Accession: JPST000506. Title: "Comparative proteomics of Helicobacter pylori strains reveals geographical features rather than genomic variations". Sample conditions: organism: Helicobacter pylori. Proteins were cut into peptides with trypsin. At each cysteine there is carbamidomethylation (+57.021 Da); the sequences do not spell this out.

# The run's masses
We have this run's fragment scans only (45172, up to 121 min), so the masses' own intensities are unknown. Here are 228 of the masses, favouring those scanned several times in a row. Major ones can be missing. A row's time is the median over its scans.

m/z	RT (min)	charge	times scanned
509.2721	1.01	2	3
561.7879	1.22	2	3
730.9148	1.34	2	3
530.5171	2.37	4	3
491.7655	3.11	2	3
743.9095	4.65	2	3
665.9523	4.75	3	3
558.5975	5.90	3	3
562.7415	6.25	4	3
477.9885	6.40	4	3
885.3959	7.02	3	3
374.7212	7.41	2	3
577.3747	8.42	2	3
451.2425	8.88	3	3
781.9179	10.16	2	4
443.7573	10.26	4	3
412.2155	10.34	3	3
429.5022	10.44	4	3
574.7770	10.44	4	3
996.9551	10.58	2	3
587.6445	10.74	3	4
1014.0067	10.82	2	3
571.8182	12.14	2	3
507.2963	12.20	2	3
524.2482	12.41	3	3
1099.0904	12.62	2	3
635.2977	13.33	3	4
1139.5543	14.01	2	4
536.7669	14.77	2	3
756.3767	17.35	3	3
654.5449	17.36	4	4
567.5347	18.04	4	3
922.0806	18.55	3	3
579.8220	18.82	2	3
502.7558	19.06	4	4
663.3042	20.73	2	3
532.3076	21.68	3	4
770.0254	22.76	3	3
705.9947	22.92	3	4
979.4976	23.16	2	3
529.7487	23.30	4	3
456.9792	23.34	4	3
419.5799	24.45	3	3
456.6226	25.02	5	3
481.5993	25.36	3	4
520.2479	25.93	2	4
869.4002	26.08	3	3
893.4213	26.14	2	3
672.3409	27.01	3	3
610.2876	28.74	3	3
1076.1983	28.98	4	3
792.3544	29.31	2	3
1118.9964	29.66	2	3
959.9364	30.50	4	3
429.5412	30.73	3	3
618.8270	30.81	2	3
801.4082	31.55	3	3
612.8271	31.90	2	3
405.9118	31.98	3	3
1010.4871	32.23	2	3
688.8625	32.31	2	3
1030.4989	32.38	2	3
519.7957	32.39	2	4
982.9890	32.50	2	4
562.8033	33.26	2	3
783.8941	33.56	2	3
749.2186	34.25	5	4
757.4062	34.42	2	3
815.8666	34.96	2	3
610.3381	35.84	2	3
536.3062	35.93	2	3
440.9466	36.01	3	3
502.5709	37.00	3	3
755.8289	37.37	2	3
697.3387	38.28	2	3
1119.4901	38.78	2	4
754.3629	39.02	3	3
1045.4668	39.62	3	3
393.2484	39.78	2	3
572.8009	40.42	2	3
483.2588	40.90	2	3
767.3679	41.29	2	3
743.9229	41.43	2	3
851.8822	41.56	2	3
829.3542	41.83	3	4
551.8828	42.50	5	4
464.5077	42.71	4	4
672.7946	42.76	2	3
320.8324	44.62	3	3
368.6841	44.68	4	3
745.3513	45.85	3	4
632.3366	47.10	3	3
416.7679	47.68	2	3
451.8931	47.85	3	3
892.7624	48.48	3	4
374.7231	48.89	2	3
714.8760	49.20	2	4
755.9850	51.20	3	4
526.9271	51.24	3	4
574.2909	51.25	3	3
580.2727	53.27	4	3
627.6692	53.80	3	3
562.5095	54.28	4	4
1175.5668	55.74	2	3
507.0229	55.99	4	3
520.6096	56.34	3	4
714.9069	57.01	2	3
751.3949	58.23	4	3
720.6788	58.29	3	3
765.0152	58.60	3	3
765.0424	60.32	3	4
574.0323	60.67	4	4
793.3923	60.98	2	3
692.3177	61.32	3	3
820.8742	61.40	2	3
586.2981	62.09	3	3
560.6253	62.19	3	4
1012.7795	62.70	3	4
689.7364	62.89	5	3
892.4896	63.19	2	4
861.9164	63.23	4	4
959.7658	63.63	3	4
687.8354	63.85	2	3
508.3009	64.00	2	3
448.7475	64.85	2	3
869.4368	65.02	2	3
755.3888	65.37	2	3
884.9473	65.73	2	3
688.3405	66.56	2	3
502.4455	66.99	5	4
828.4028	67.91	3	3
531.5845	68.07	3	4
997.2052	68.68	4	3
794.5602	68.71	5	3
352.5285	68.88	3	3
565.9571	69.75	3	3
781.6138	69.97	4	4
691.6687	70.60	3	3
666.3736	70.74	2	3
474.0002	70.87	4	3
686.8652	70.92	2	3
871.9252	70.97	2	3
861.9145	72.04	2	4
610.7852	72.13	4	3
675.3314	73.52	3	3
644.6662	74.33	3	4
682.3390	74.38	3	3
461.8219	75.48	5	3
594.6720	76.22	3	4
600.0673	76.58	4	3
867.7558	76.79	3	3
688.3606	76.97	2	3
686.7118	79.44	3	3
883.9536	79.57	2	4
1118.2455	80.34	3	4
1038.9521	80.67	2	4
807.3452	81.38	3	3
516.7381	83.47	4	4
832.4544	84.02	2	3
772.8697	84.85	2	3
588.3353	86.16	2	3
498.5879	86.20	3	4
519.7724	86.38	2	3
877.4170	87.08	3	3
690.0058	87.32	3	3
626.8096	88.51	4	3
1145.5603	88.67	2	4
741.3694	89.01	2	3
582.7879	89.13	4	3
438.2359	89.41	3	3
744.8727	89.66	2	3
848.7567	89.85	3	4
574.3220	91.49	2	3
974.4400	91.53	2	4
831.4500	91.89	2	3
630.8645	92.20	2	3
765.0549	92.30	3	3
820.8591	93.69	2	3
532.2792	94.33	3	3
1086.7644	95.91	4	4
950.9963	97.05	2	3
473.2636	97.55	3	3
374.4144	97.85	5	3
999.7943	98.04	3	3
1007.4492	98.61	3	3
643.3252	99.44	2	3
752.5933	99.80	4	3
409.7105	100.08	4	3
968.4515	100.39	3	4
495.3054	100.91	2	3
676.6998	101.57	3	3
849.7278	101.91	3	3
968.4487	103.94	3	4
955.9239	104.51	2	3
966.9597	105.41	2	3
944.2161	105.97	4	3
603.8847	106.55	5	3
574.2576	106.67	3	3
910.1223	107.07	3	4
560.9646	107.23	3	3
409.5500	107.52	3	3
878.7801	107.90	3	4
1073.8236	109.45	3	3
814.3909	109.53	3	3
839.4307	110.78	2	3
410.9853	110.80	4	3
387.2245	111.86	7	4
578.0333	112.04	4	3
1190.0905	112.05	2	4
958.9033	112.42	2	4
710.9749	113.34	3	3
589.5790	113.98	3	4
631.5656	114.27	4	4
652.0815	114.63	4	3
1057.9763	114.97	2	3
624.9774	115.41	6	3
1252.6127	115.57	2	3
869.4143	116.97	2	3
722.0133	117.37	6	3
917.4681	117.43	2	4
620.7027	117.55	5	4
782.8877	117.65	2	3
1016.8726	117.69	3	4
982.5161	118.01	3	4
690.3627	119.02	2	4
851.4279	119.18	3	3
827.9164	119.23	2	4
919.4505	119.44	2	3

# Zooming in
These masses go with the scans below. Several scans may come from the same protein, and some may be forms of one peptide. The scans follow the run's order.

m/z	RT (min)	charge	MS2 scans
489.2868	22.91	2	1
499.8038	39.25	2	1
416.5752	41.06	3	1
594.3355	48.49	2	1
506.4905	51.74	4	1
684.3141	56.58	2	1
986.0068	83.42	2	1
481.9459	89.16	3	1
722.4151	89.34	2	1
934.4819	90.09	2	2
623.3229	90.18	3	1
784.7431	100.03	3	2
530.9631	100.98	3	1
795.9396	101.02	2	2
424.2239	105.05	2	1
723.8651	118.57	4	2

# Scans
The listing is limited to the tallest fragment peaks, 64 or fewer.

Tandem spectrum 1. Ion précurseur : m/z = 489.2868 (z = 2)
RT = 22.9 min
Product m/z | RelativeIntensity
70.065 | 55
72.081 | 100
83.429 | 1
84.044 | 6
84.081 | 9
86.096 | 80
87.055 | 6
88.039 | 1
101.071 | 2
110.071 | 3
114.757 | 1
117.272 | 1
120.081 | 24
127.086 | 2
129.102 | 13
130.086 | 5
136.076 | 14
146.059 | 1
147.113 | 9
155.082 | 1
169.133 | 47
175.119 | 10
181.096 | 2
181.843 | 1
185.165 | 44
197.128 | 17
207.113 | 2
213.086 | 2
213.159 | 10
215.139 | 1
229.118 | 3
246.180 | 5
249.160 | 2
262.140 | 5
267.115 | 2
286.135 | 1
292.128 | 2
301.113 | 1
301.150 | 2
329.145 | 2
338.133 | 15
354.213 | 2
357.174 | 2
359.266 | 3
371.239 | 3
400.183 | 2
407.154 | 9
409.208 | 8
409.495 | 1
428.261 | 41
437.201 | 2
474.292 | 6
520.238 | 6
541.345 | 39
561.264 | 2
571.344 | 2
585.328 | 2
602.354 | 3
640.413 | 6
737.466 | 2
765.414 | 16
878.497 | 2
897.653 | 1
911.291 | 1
Peak labels: y1 +K (147.113); y2 +V (246.180); y3 +L (359.266); y4 +D (474.292); y5 +Q (602.354); y6 +Y (765.414); y7 +L (878.497); b2 +VL (213.159); y1-18 (129.102); y1-17 (130.086); y5-17 (585.328); a2 (185.165); internal DL (229.118); internal YQ (292.128); internal QDL (357.174); internal YQD (407.154); internal LYQD (520.238); imm. V (72.081); imm. Q-17 (84.044); imm. K-17 (84.081); imm. L/I (86.096); imm. D (88.039); imm. Q (101.071); imm. Y (136.076)
Proposed peptide: VLYQDLVK, 99%
Protein: 2,3-bisphosphoglycerate-independent phosphoglycerate mutase (gpmI, P56196)

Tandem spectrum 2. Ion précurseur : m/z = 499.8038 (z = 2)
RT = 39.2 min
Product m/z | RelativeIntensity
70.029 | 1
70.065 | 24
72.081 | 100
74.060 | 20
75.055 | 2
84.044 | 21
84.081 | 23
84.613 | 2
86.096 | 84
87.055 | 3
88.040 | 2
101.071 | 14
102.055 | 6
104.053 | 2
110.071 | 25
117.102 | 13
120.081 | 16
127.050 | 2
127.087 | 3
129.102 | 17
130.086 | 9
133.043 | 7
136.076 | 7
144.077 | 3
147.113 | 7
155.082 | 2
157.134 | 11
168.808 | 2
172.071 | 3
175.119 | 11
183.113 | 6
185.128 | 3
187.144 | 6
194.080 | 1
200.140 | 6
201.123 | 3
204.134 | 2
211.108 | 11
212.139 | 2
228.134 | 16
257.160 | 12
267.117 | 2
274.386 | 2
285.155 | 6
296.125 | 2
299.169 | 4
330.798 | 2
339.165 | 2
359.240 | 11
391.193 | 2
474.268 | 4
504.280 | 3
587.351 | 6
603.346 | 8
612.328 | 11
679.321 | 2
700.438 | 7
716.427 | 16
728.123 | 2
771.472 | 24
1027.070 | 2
Peak labels: y1 +R (175.119); y3 +AI (359.240); y4 +D (474.268); y5 +I (587.351); y6 +L (700.438); y7 +A (771.472); b2 +VQ (228.134); b3 +A (299.169); b2-17 (211.108); a2 (200.140); internal AL-28 (157.134); internal AL (185.128); imm. V (72.081); imm. Q-17 (84.044); imm. L/I (86.096); imm. D (88.040); imm. Q (101.071)
Proposed peptide: VQALIDAIR, 99%
Protein: a variant or close relative of Anthranilate synthase component 1 (trpE, O25869)

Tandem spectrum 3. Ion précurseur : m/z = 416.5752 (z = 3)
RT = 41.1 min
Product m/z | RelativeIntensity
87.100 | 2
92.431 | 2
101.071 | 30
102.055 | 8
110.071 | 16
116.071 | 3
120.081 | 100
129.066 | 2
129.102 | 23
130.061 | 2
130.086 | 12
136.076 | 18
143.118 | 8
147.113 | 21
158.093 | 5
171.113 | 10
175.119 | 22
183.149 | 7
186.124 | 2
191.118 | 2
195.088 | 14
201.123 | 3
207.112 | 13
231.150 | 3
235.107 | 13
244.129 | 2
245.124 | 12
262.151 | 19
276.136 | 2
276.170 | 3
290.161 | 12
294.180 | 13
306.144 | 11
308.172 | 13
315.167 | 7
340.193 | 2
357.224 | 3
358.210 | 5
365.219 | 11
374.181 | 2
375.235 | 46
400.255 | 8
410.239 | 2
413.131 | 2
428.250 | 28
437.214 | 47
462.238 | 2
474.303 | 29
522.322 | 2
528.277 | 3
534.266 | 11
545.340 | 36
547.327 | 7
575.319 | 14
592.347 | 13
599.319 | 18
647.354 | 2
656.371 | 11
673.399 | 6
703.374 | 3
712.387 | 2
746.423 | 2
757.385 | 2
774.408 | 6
Peak labels: y1 +R (175.119); y2 +S (262.151); y3 +L (375.235); y4 +V (474.303); y5 +A (545.340); y6 +Q (673.399); b2 +KG (186.124); b3 +E (315.167); b4 +I (428.250); b5 +F (575.319); b6 +Q (703.374); b7 +A (774.408); y1-17 (158.093); y2-17 (245.124); y3-18 (357.224); y3-17 (358.210); y6-17 (656.371); b4-18 (410.239); b7-17 (757.385); a4 (400.255); a5 (547.327); a7 (746.423); internal AV-28 (143.118); internal AV (171.113); internal LS (201.123); internal FQ (276.136); imm. Q (101.071); imm. E (102.055); imm. F (120.081)
Proposed peptide: KGEIFQAVLSR, 99%
Protein: Anthranilate synthase component 1 (trpE, O25869)
Probable co-eluting peptide: HGIEPIAYAFK, 3+, precursor 415.89. Ions: y1 (147.113); b2 (195.088); y2 (294.180); b3 (308.172); y3 (365.219); b4 (437.214); y4 (528.277); b5 (534.266); y5 (599.319); b6 (647.354)

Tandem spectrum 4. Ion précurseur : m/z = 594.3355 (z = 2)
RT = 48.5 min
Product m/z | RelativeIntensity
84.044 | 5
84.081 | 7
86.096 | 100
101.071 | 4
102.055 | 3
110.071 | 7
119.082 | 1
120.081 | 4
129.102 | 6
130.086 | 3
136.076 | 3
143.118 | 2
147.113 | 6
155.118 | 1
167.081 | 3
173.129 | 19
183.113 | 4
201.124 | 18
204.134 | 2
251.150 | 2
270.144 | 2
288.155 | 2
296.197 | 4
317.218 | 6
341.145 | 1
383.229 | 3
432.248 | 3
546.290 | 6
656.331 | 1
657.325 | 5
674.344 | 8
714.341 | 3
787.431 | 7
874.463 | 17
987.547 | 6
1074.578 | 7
Peak labels: y1 +K (147.113); y3 +GL (317.218); y4 +D (432.248); y5 +N (546.290); y6 +Q (674.344); y7 +L (787.431); y8 +S (874.463); y9 +L (987.547); y10 +S (1074.578); b2 +IS (201.124); y1-18 (129.102); y1-17 (130.086); y6-18 (656.331); y6-17 (657.325); b2-18 (183.113); b3-18 (296.197); b4-18 (383.229); a2 (173.129); internal SLS-18 (270.144); internal SLS (288.155); imm. Q-17 (84.044); imm. K-17 (84.081); imm. L/I (86.096); imm. Q (101.071)
Proposed peptide: ISLSLQNDGLK, 99%
Protein: a variant or close relative of 2,3-bisphosphoglycerate-independent phosphoglycerate mutase (gpmI, P56196)

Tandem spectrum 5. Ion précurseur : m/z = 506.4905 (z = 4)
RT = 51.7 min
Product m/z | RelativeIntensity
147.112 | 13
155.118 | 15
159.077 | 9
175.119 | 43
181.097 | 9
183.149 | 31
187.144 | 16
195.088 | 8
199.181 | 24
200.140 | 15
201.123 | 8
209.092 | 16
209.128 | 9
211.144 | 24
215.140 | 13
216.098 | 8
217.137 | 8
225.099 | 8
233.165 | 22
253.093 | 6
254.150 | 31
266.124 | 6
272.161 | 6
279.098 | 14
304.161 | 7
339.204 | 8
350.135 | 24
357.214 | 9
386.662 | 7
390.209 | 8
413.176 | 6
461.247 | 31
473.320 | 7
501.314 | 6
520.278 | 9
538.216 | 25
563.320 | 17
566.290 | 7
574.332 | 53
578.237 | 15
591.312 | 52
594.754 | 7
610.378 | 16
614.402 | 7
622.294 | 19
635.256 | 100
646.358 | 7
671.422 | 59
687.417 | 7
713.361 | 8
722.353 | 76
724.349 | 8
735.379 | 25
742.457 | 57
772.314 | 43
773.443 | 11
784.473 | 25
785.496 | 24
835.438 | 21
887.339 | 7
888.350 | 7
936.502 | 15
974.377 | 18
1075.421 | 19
Peak labels: y1 +R (175.119); y2 +E (304.161); y4 +NC (578.237); y5 +G (635.256); y6 +H (772.314); y6^2 (386.662); y7 +D (887.339); y8 +S (974.377); y9 +T (1075.421); y9^2 (538.216); y10^2 +L (594.754); b3 +KLD (357.214); b4 +Y (520.278); b5 +A (591.312); b6 +M (722.353); b7 +L (835.438); b3-18 (339.204); a5 (563.320); internal DYA (350.135); y7+i (888.350)
Proposed peptide: KLDYAMLLTSDHGNCER, 99%
Protein: 2,3-bisphosphoglycerate-independent phosphoglycerate mutase (gpmI, P56196)

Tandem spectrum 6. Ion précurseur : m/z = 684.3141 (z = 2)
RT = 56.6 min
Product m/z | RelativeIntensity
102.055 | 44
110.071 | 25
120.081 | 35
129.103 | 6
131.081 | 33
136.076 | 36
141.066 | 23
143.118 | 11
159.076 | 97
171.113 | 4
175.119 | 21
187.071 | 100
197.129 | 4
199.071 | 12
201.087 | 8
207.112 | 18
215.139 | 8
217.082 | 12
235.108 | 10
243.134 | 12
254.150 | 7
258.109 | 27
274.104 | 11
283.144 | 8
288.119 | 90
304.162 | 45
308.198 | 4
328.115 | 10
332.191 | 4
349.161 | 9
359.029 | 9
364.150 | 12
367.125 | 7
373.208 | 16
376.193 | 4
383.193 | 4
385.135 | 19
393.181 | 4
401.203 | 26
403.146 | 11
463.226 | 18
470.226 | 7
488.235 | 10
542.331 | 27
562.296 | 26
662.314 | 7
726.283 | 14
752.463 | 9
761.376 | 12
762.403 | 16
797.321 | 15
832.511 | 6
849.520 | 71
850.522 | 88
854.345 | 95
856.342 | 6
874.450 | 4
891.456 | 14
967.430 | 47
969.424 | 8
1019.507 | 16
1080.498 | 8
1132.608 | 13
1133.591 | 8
Peak labels: y1 +R (175.119); y2 +E (304.162); y5 +CFD (726.283); y6 +A (797.321); y7 +G (854.345); y8 +L (967.430); b2 +SA (159.076); b3 +E (288.119); b4 +I (401.203); b2-18 (141.066); b4-18 (383.193); a2 (131.081); a4 (373.208); imm. E (102.055); imm. F (120.081)
Proposed peptide: SAEILGACFDER, 99%
Protein: a variant or close relative of Anthranilate synthase component 1 (trpE, O25869)
Probable co-eluting peptide: ESEGIPPLPLNAK, 2+, precursor 682.88. Ions: b2 (217.082); y3 (332.191); b4 (403.146); y5 (542.331); y7 (752.463); y8 (849.520)

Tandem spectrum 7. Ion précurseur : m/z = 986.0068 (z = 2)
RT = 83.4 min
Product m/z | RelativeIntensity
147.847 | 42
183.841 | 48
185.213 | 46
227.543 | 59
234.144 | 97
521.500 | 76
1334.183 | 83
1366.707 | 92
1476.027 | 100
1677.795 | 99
Peak labels: y2 +SK (234.144); b12 (1366.707)
Proposed peptide: LEQPHTLLFESAEIESK, 60%
Protein: Anthranilate synthase component 1 (trpE, O25869), if the peptide is right

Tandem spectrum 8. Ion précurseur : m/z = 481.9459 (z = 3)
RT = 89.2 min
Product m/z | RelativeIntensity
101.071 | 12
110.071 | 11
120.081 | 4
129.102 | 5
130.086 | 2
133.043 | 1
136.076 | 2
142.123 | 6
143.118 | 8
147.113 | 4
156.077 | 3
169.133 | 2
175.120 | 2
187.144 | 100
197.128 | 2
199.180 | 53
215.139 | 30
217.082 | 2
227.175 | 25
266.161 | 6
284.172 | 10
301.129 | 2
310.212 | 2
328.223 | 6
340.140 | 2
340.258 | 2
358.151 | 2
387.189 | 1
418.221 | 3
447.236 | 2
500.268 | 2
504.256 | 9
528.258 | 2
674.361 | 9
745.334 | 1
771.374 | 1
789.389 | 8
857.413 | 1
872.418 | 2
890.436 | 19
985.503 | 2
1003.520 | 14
Peak labels: y1 +K (147.113); y2 +H (284.172); y3 +Y (447.236); y4 +G (504.256); y6 +GI (674.361); y7 +D (789.389); y8 +T (890.436); y9 +I (1003.520); b2 +TL (215.139); b3 +L (328.223); y1-18 (129.102); y1-17 (130.086); y2-18 (266.161); y7-18 (771.374); y8-18 (872.418); y9-18 (985.503); b2-18 (197.128); b3-18 (310.212); a2 (187.144); internal LL-28 (199.180); internal TD (217.082); internal LL (227.175); internal YH (301.129); internal LLI (340.258); internal GYH (358.151); internal ITDG (387.189); imm. H (110.071); imm. Y (136.076)
Proposed peptide: TLLIITDGIGYHK, 99%
Protein: a variant or close relative of 2,3-bisphosphoglycerate-independent phosphoglycerate mutase (gpmI, P56196)

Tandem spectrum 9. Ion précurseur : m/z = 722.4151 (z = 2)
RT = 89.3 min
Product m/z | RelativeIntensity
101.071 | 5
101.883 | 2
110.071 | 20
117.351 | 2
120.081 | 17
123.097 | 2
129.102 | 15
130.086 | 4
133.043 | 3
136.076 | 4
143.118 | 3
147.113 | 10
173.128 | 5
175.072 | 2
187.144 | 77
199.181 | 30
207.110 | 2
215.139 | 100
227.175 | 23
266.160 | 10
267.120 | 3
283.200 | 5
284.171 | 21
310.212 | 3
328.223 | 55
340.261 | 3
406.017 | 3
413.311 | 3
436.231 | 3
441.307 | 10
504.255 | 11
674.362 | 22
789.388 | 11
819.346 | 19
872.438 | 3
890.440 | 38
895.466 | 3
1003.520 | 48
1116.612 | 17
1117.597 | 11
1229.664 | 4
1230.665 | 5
Same neutral mass as scan 8, in a different charge state and at about the same time. Shared peaks include scan 8's b3, y1, y2, y4, y6, y7, y8 and y9.
Peak labels: y1 +K (147.113); y2 +H (284.171); y4 +GY (504.255); y6 +GI (674.362); y7 +D (789.388); y8 +T (890.440); y9 +I (1003.520); y10 +I (1116.612); b2 +TL (215.139); b3 +L (328.223); b4 +I (441.307); y1-18 (129.102); y1-17 (130.086); y2-18 (266.160); b3-18 (310.212); a2 (187.144); a4 (413.311); internal LL-28 (199.181); internal LL (227.175); internal LLI (340.261); imm. H (110.071); imm. Y (136.076)
Proposed peptide: TLLIITDGIGYHK, 99%
Protein: a variant or close relative of 2,3-bisphosphoglycerate-independent phosphoglycerate mutase (gpmI, P56196)

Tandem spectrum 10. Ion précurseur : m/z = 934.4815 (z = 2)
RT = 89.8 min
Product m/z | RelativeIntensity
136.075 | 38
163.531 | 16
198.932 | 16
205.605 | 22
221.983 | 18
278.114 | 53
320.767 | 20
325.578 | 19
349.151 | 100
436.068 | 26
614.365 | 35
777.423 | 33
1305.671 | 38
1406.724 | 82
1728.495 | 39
Peak labels: y6 (614.365); y7 +Y (777.423); y12 (1305.671); y13 +T (1406.724); b2 +YN (278.114); b3 +A (349.151); imm. Y (136.075)
Proposed peptide: YNALTNTAEIYPIAGTR, 90%
Protein: Anthranilate synthase component 1 (trpE, O25869)

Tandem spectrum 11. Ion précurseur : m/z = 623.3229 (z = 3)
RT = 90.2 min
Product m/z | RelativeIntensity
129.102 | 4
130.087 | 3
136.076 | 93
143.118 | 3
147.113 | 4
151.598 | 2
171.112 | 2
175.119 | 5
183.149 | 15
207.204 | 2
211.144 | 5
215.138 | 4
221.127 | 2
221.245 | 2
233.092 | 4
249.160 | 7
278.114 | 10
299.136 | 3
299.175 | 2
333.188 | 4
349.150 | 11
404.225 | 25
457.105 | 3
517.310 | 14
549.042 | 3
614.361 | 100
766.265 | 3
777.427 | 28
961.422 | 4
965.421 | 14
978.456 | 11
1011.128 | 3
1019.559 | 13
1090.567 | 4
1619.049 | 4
Same neutral mass as scan 10, at another charge and at about the same time. Recurring here: scan 10's b2, b3, y6 and y7.
Peak labels: y1 +R (175.119); y3 +GT (333.188); y4 +A (404.225); y5 +I (517.310); y6 +P (614.361); y7 +Y (777.427); y9 +EI (1019.559); b2 +YN (278.114); b3 +A (349.150); b9 (978.456); y6-17^2 (299.175); b9-17 (961.422); internal PI-28 (183.149); internal PI (211.144); internal LT (215.138); imm. Y (136.076)
Proposed peptide: YNALTNTAEIYPIAGTR, 99%
Protein: Anthranilate synthase component 1 (trpE, O25869)

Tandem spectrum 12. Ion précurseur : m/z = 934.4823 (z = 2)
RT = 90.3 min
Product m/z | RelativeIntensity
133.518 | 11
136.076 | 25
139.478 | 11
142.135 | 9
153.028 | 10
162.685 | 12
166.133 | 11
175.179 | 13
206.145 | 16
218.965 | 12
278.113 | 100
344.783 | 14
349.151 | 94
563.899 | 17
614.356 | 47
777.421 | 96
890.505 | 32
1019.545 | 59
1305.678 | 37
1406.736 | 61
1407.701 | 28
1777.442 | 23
Same precursor as scan 10. Shared peaks include scan 10's b2, b3, y6, y7, y12 and y13.
Peak labels: y6 (614.356); y7 +Y (777.421); y8 +I (890.505); y9 +E (1019.545); y12 +NTA (1305.678); y13 +T (1406.736); b2 +YN (278.113); b3 +A (349.151); imm. Y (136.076)
Proposed peptide: YNALTNTAEIYPIAGTR, 99%
Protein: Anthranilate synthase component 1 (trpE, O25869)

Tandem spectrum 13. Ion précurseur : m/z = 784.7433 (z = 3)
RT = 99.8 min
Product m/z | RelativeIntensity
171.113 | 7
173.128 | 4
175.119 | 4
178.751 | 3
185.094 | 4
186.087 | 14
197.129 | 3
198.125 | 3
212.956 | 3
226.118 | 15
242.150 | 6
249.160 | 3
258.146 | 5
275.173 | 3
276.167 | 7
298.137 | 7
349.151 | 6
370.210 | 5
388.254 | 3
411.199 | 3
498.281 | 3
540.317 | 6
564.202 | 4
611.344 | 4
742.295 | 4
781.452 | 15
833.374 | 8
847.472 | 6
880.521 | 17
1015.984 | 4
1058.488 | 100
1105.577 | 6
Peak labels: y1 +R (175.119); y2 +T (276.167); y7 (833.374); y9 +PQ (1058.488); b2 +AV (171.113); b6 (540.317); b9 +AGI (781.452); b10 +V (880.521); internal AN (186.087); internal VP (197.129); internal PQ-28 (198.125); internal PQ (226.118); internal IQ (242.150); internal IQAG (370.210)
Proposed peptide: AVIQAGAGIVLDSVPQNEANETR, 90%
Protein: Anthranilate synthase component 1 (trpE, O25869)

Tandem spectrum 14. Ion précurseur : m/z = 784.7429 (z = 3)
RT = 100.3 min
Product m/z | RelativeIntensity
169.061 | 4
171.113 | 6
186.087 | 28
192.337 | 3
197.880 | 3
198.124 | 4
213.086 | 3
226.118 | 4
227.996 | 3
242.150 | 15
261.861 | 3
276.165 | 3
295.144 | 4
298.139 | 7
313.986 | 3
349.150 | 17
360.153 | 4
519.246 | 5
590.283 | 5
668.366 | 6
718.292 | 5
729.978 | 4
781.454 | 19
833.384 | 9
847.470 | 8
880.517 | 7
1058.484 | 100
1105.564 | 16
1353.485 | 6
Same precursor as scan 13. The peaks in common include that scan's b2, b9, b10, y2, y7 and y9.
Peak labels: y2 +TR (276.165); y4 +NE (519.246); y5 +A (590.283); y7 +NE (833.384); y9 +PQ (1058.484); b2 +AV (171.113); b8 (668.366); b9 +I (781.454); b10 +V (880.517); internal AN (186.087); internal PQ-28 (198.124); internal PQ (226.118); internal IQ (242.150)
Proposed peptide: AVIQAGAGIVLDSVPQNEANETR, 90%
Protein: Anthranilate synthase component 1 (trpE, O25869)

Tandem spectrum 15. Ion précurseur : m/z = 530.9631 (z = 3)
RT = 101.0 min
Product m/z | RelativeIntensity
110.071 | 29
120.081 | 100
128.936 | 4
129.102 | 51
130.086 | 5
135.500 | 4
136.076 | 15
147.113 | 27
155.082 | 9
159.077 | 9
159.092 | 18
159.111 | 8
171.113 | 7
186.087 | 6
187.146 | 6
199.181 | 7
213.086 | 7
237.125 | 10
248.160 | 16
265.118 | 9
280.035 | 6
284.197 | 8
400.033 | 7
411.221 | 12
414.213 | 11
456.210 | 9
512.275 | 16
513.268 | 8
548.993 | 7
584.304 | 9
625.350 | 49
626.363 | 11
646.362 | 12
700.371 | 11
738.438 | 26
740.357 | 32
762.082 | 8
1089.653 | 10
Peak labels: y1 +K (147.113); y2 +T (248.160); y3 +Y (411.221); y4 +T (512.275); y5 +L (625.350); y6 +I (738.438); b7 (740.357); y1-18 (129.102); y1-17 (130.086); a2 (171.113); a3 (284.197); imm. Y (136.076)
Proposed peptide: TPIQDNALILTYTK, 99%
Protein: Anthranilate synthase component 1 (trpE, O25869)

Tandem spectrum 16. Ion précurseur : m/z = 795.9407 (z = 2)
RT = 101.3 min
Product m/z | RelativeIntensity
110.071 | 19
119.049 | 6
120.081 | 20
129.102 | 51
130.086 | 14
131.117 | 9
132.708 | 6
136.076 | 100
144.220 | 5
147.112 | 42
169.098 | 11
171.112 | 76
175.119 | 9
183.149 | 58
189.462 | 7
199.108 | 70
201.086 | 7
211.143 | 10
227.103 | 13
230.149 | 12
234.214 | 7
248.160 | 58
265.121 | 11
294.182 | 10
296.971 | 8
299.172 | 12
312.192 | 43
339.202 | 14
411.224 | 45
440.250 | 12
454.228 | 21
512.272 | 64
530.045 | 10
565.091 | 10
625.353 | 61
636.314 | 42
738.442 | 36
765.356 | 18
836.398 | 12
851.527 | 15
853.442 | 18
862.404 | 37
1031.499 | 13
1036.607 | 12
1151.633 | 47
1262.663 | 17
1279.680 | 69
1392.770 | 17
The same neutral mass as scan 15, at another charge and at about the same time. The peaks in common include that scan's y1, y2, y3, y4, y5 and y6.
Peak labels: y1 +K (147.112); y2 +T (248.160); y3 +Y (411.224); y4 +T (512.272); y5 +L (625.353); y6 +I (738.442); y7 +L (851.527); y9 +NA (1036.607); y10 +D (1151.633); y11 +Q (1279.680); y12 +I (1392.770); b2 +TP (199.108); b3 +I (312.192); b4 +Q (440.250); b8 (853.442); y1-18 (129.102); y1-17 (130.086); y2-18 (230.149); y11-17 (1262.663); b3-18 (294.182); a2 (171.112); internal PI-28 (183.149); internal PI (211.143); internal NAL (299.172); internal PIQ (339.202); internal PIQD (454.228); imm. Y (136.076)
Proposed peptide: TPIQDNALILTYTK, 99%
Protein: Anthranilate synthase component 1 (trpE, O25869)

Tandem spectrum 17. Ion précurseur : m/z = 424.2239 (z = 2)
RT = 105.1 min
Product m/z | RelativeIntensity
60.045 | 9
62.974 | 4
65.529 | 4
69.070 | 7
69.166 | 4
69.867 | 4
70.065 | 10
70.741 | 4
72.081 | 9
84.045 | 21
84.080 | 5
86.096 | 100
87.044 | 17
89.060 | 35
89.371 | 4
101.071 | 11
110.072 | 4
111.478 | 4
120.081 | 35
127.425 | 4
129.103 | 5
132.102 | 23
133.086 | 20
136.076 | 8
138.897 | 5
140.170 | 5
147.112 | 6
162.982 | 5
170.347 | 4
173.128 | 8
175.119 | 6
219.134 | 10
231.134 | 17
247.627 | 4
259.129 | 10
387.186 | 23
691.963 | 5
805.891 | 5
Peak labels: no ion series assigned
Proposed peptide: not identified

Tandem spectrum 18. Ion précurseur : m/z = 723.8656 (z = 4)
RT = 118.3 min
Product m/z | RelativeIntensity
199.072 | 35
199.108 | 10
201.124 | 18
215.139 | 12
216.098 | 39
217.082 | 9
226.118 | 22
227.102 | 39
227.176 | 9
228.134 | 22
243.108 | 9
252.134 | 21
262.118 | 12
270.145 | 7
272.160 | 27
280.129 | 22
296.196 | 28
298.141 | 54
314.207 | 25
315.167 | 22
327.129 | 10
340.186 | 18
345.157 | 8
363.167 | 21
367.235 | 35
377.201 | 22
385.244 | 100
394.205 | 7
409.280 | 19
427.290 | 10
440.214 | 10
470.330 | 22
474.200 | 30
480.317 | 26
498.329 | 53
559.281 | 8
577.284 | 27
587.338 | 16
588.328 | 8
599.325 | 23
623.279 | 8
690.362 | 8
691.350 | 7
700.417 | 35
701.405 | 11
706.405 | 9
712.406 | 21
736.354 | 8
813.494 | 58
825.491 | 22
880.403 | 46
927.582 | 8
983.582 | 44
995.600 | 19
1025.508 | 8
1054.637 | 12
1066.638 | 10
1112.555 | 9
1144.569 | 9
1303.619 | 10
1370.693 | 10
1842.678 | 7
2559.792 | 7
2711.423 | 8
Peak labels: y3 +TEK (377.201); y5 +AE (577.284); y6 +I (690.362); y12 (1370.693); y18^2 (1025.508); b2 +ES (217.082); y5-18 (559.281); b2-18 (199.072); b3-18 (298.141)
Proposed peptide: ESVQNTLAEVVSQHNLTQSHIAETEK, 40% or ESVQNTIAEVVSQHNLTQSHIAETEK, 20%
The I/L forms fit the peaks equally well.
Protein: 2,3-bisphosphoglycerate-independent phosphoglycerate mutase (gpmI, P56196), if the peptide is right

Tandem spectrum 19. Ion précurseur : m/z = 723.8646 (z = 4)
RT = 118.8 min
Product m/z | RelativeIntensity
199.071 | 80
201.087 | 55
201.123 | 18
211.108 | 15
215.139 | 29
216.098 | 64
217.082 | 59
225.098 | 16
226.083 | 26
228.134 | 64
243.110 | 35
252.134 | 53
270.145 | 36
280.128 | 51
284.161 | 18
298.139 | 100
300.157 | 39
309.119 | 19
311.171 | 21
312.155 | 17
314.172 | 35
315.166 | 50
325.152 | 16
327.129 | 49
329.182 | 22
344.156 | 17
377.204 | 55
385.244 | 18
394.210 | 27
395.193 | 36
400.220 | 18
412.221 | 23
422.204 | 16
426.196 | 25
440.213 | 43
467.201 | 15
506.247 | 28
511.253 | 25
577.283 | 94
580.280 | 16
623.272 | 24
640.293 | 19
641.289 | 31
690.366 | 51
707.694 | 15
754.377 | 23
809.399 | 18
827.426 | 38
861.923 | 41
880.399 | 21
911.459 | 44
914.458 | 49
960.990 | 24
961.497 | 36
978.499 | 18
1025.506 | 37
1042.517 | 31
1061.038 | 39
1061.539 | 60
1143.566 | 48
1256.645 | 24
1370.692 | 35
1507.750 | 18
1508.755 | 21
Peak labels: y3 +TEK (377.204); y4 +E (506.247); y5 +A (577.283); y6 +I (690.366); y7 +H (827.426); y8 +S (914.458); y9 +Q (1042.517); y10 +T (1143.566); y11 +L (1256.645); y12 +N (1370.692); y13 +H (1507.750); y13^2 (754.377); y15^2 +SQ (861.923); y16^2 +V (911.459); y17^2 +V (960.990); y18^2 +E (1025.506); y19^2 +A (1061.038); y19^3 (707.694); b2 +ES (217.082); y14-18^2 (809.399); b2-18 (199.071); b3-18 (298.139); b4-18 (426.196); b6-18 (641.289); internal AE (201.087); internal TL (215.139); internal NT (216.098); internal SH (225.098); internal VQ (228.134); internal QN (243.110); internal AEV (300.157); internal NTL-18 (311.171); internal LAE (314.172); internal SVQ (315.166); internal NTL (329.182); internal QNT (344.156); internal NTLA (400.220); internal SQHN (467.201); y17^2+i (961.497); y19^2+i (1061.539); y13+i (1508.755)
Proposed peptide: ESVQNTLAEVVSQHNLTQSHIAETEK, 65% or ESVQNTIAEVVSQHNLTQSHIAETEK, 35%
The I/L forms fit the peaks equally well.
Protein: 2,3-bisphosphoglycerate-independent phosphoglycerate mutase (gpmI, P56196)

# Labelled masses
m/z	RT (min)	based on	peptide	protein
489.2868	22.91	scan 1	VLYQDLVK	gpmI
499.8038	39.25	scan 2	VQALIDAIR	a variant or close relative of trpE
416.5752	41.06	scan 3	KGEIFQAVLSR	trpE
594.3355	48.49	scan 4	ISLSLQNDGLK	a variant or close relative of gpmI
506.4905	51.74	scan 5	KLDYAMLLTSDHGNCER	gpmI
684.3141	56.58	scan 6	SAEILGACFDER	a variant or close relative of trpE
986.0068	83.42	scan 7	LEQPHTLLFESAEIESK (uncertain)	trpE, if the peptide is right
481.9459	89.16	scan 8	TLLIITDGIGYHK	a variant or close relative of gpmI
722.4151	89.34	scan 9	TLLIITDGIGYHK	a variant or close relative of gpmI
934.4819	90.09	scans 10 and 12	YNALTNTAEIYPIAGTR	trpE
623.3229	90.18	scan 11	YNALTNTAEIYPIAGTR	trpE
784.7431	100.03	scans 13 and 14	AVIQAGAGIVLDSVPQNEANETR	trpE
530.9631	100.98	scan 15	TPIQDNALILTYTK	trpE
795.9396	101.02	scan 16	TPIQDNALILTYTK	trpE
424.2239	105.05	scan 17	no label	-
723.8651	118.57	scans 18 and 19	ESVQNTLAEVVSQHNLTQSHIAETEK (I or L uncertain)	gpmI

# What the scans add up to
- Scans 1, 4, 5, 8, 9 and 19: 5 peptides of 2,3-bisphosphoglycerate-independent phosphoglycerate mutase (gpmI, P56196) or of its close relatives. Scan 18 may belong here too.
- Scans 2, 3, 6, 10, 11, 12, 13, 14, 15 and 16: 6 peptides of Anthranilate synthase component 1 (trpE, O25869) or of its close relatives. Scan 7 may belong here too.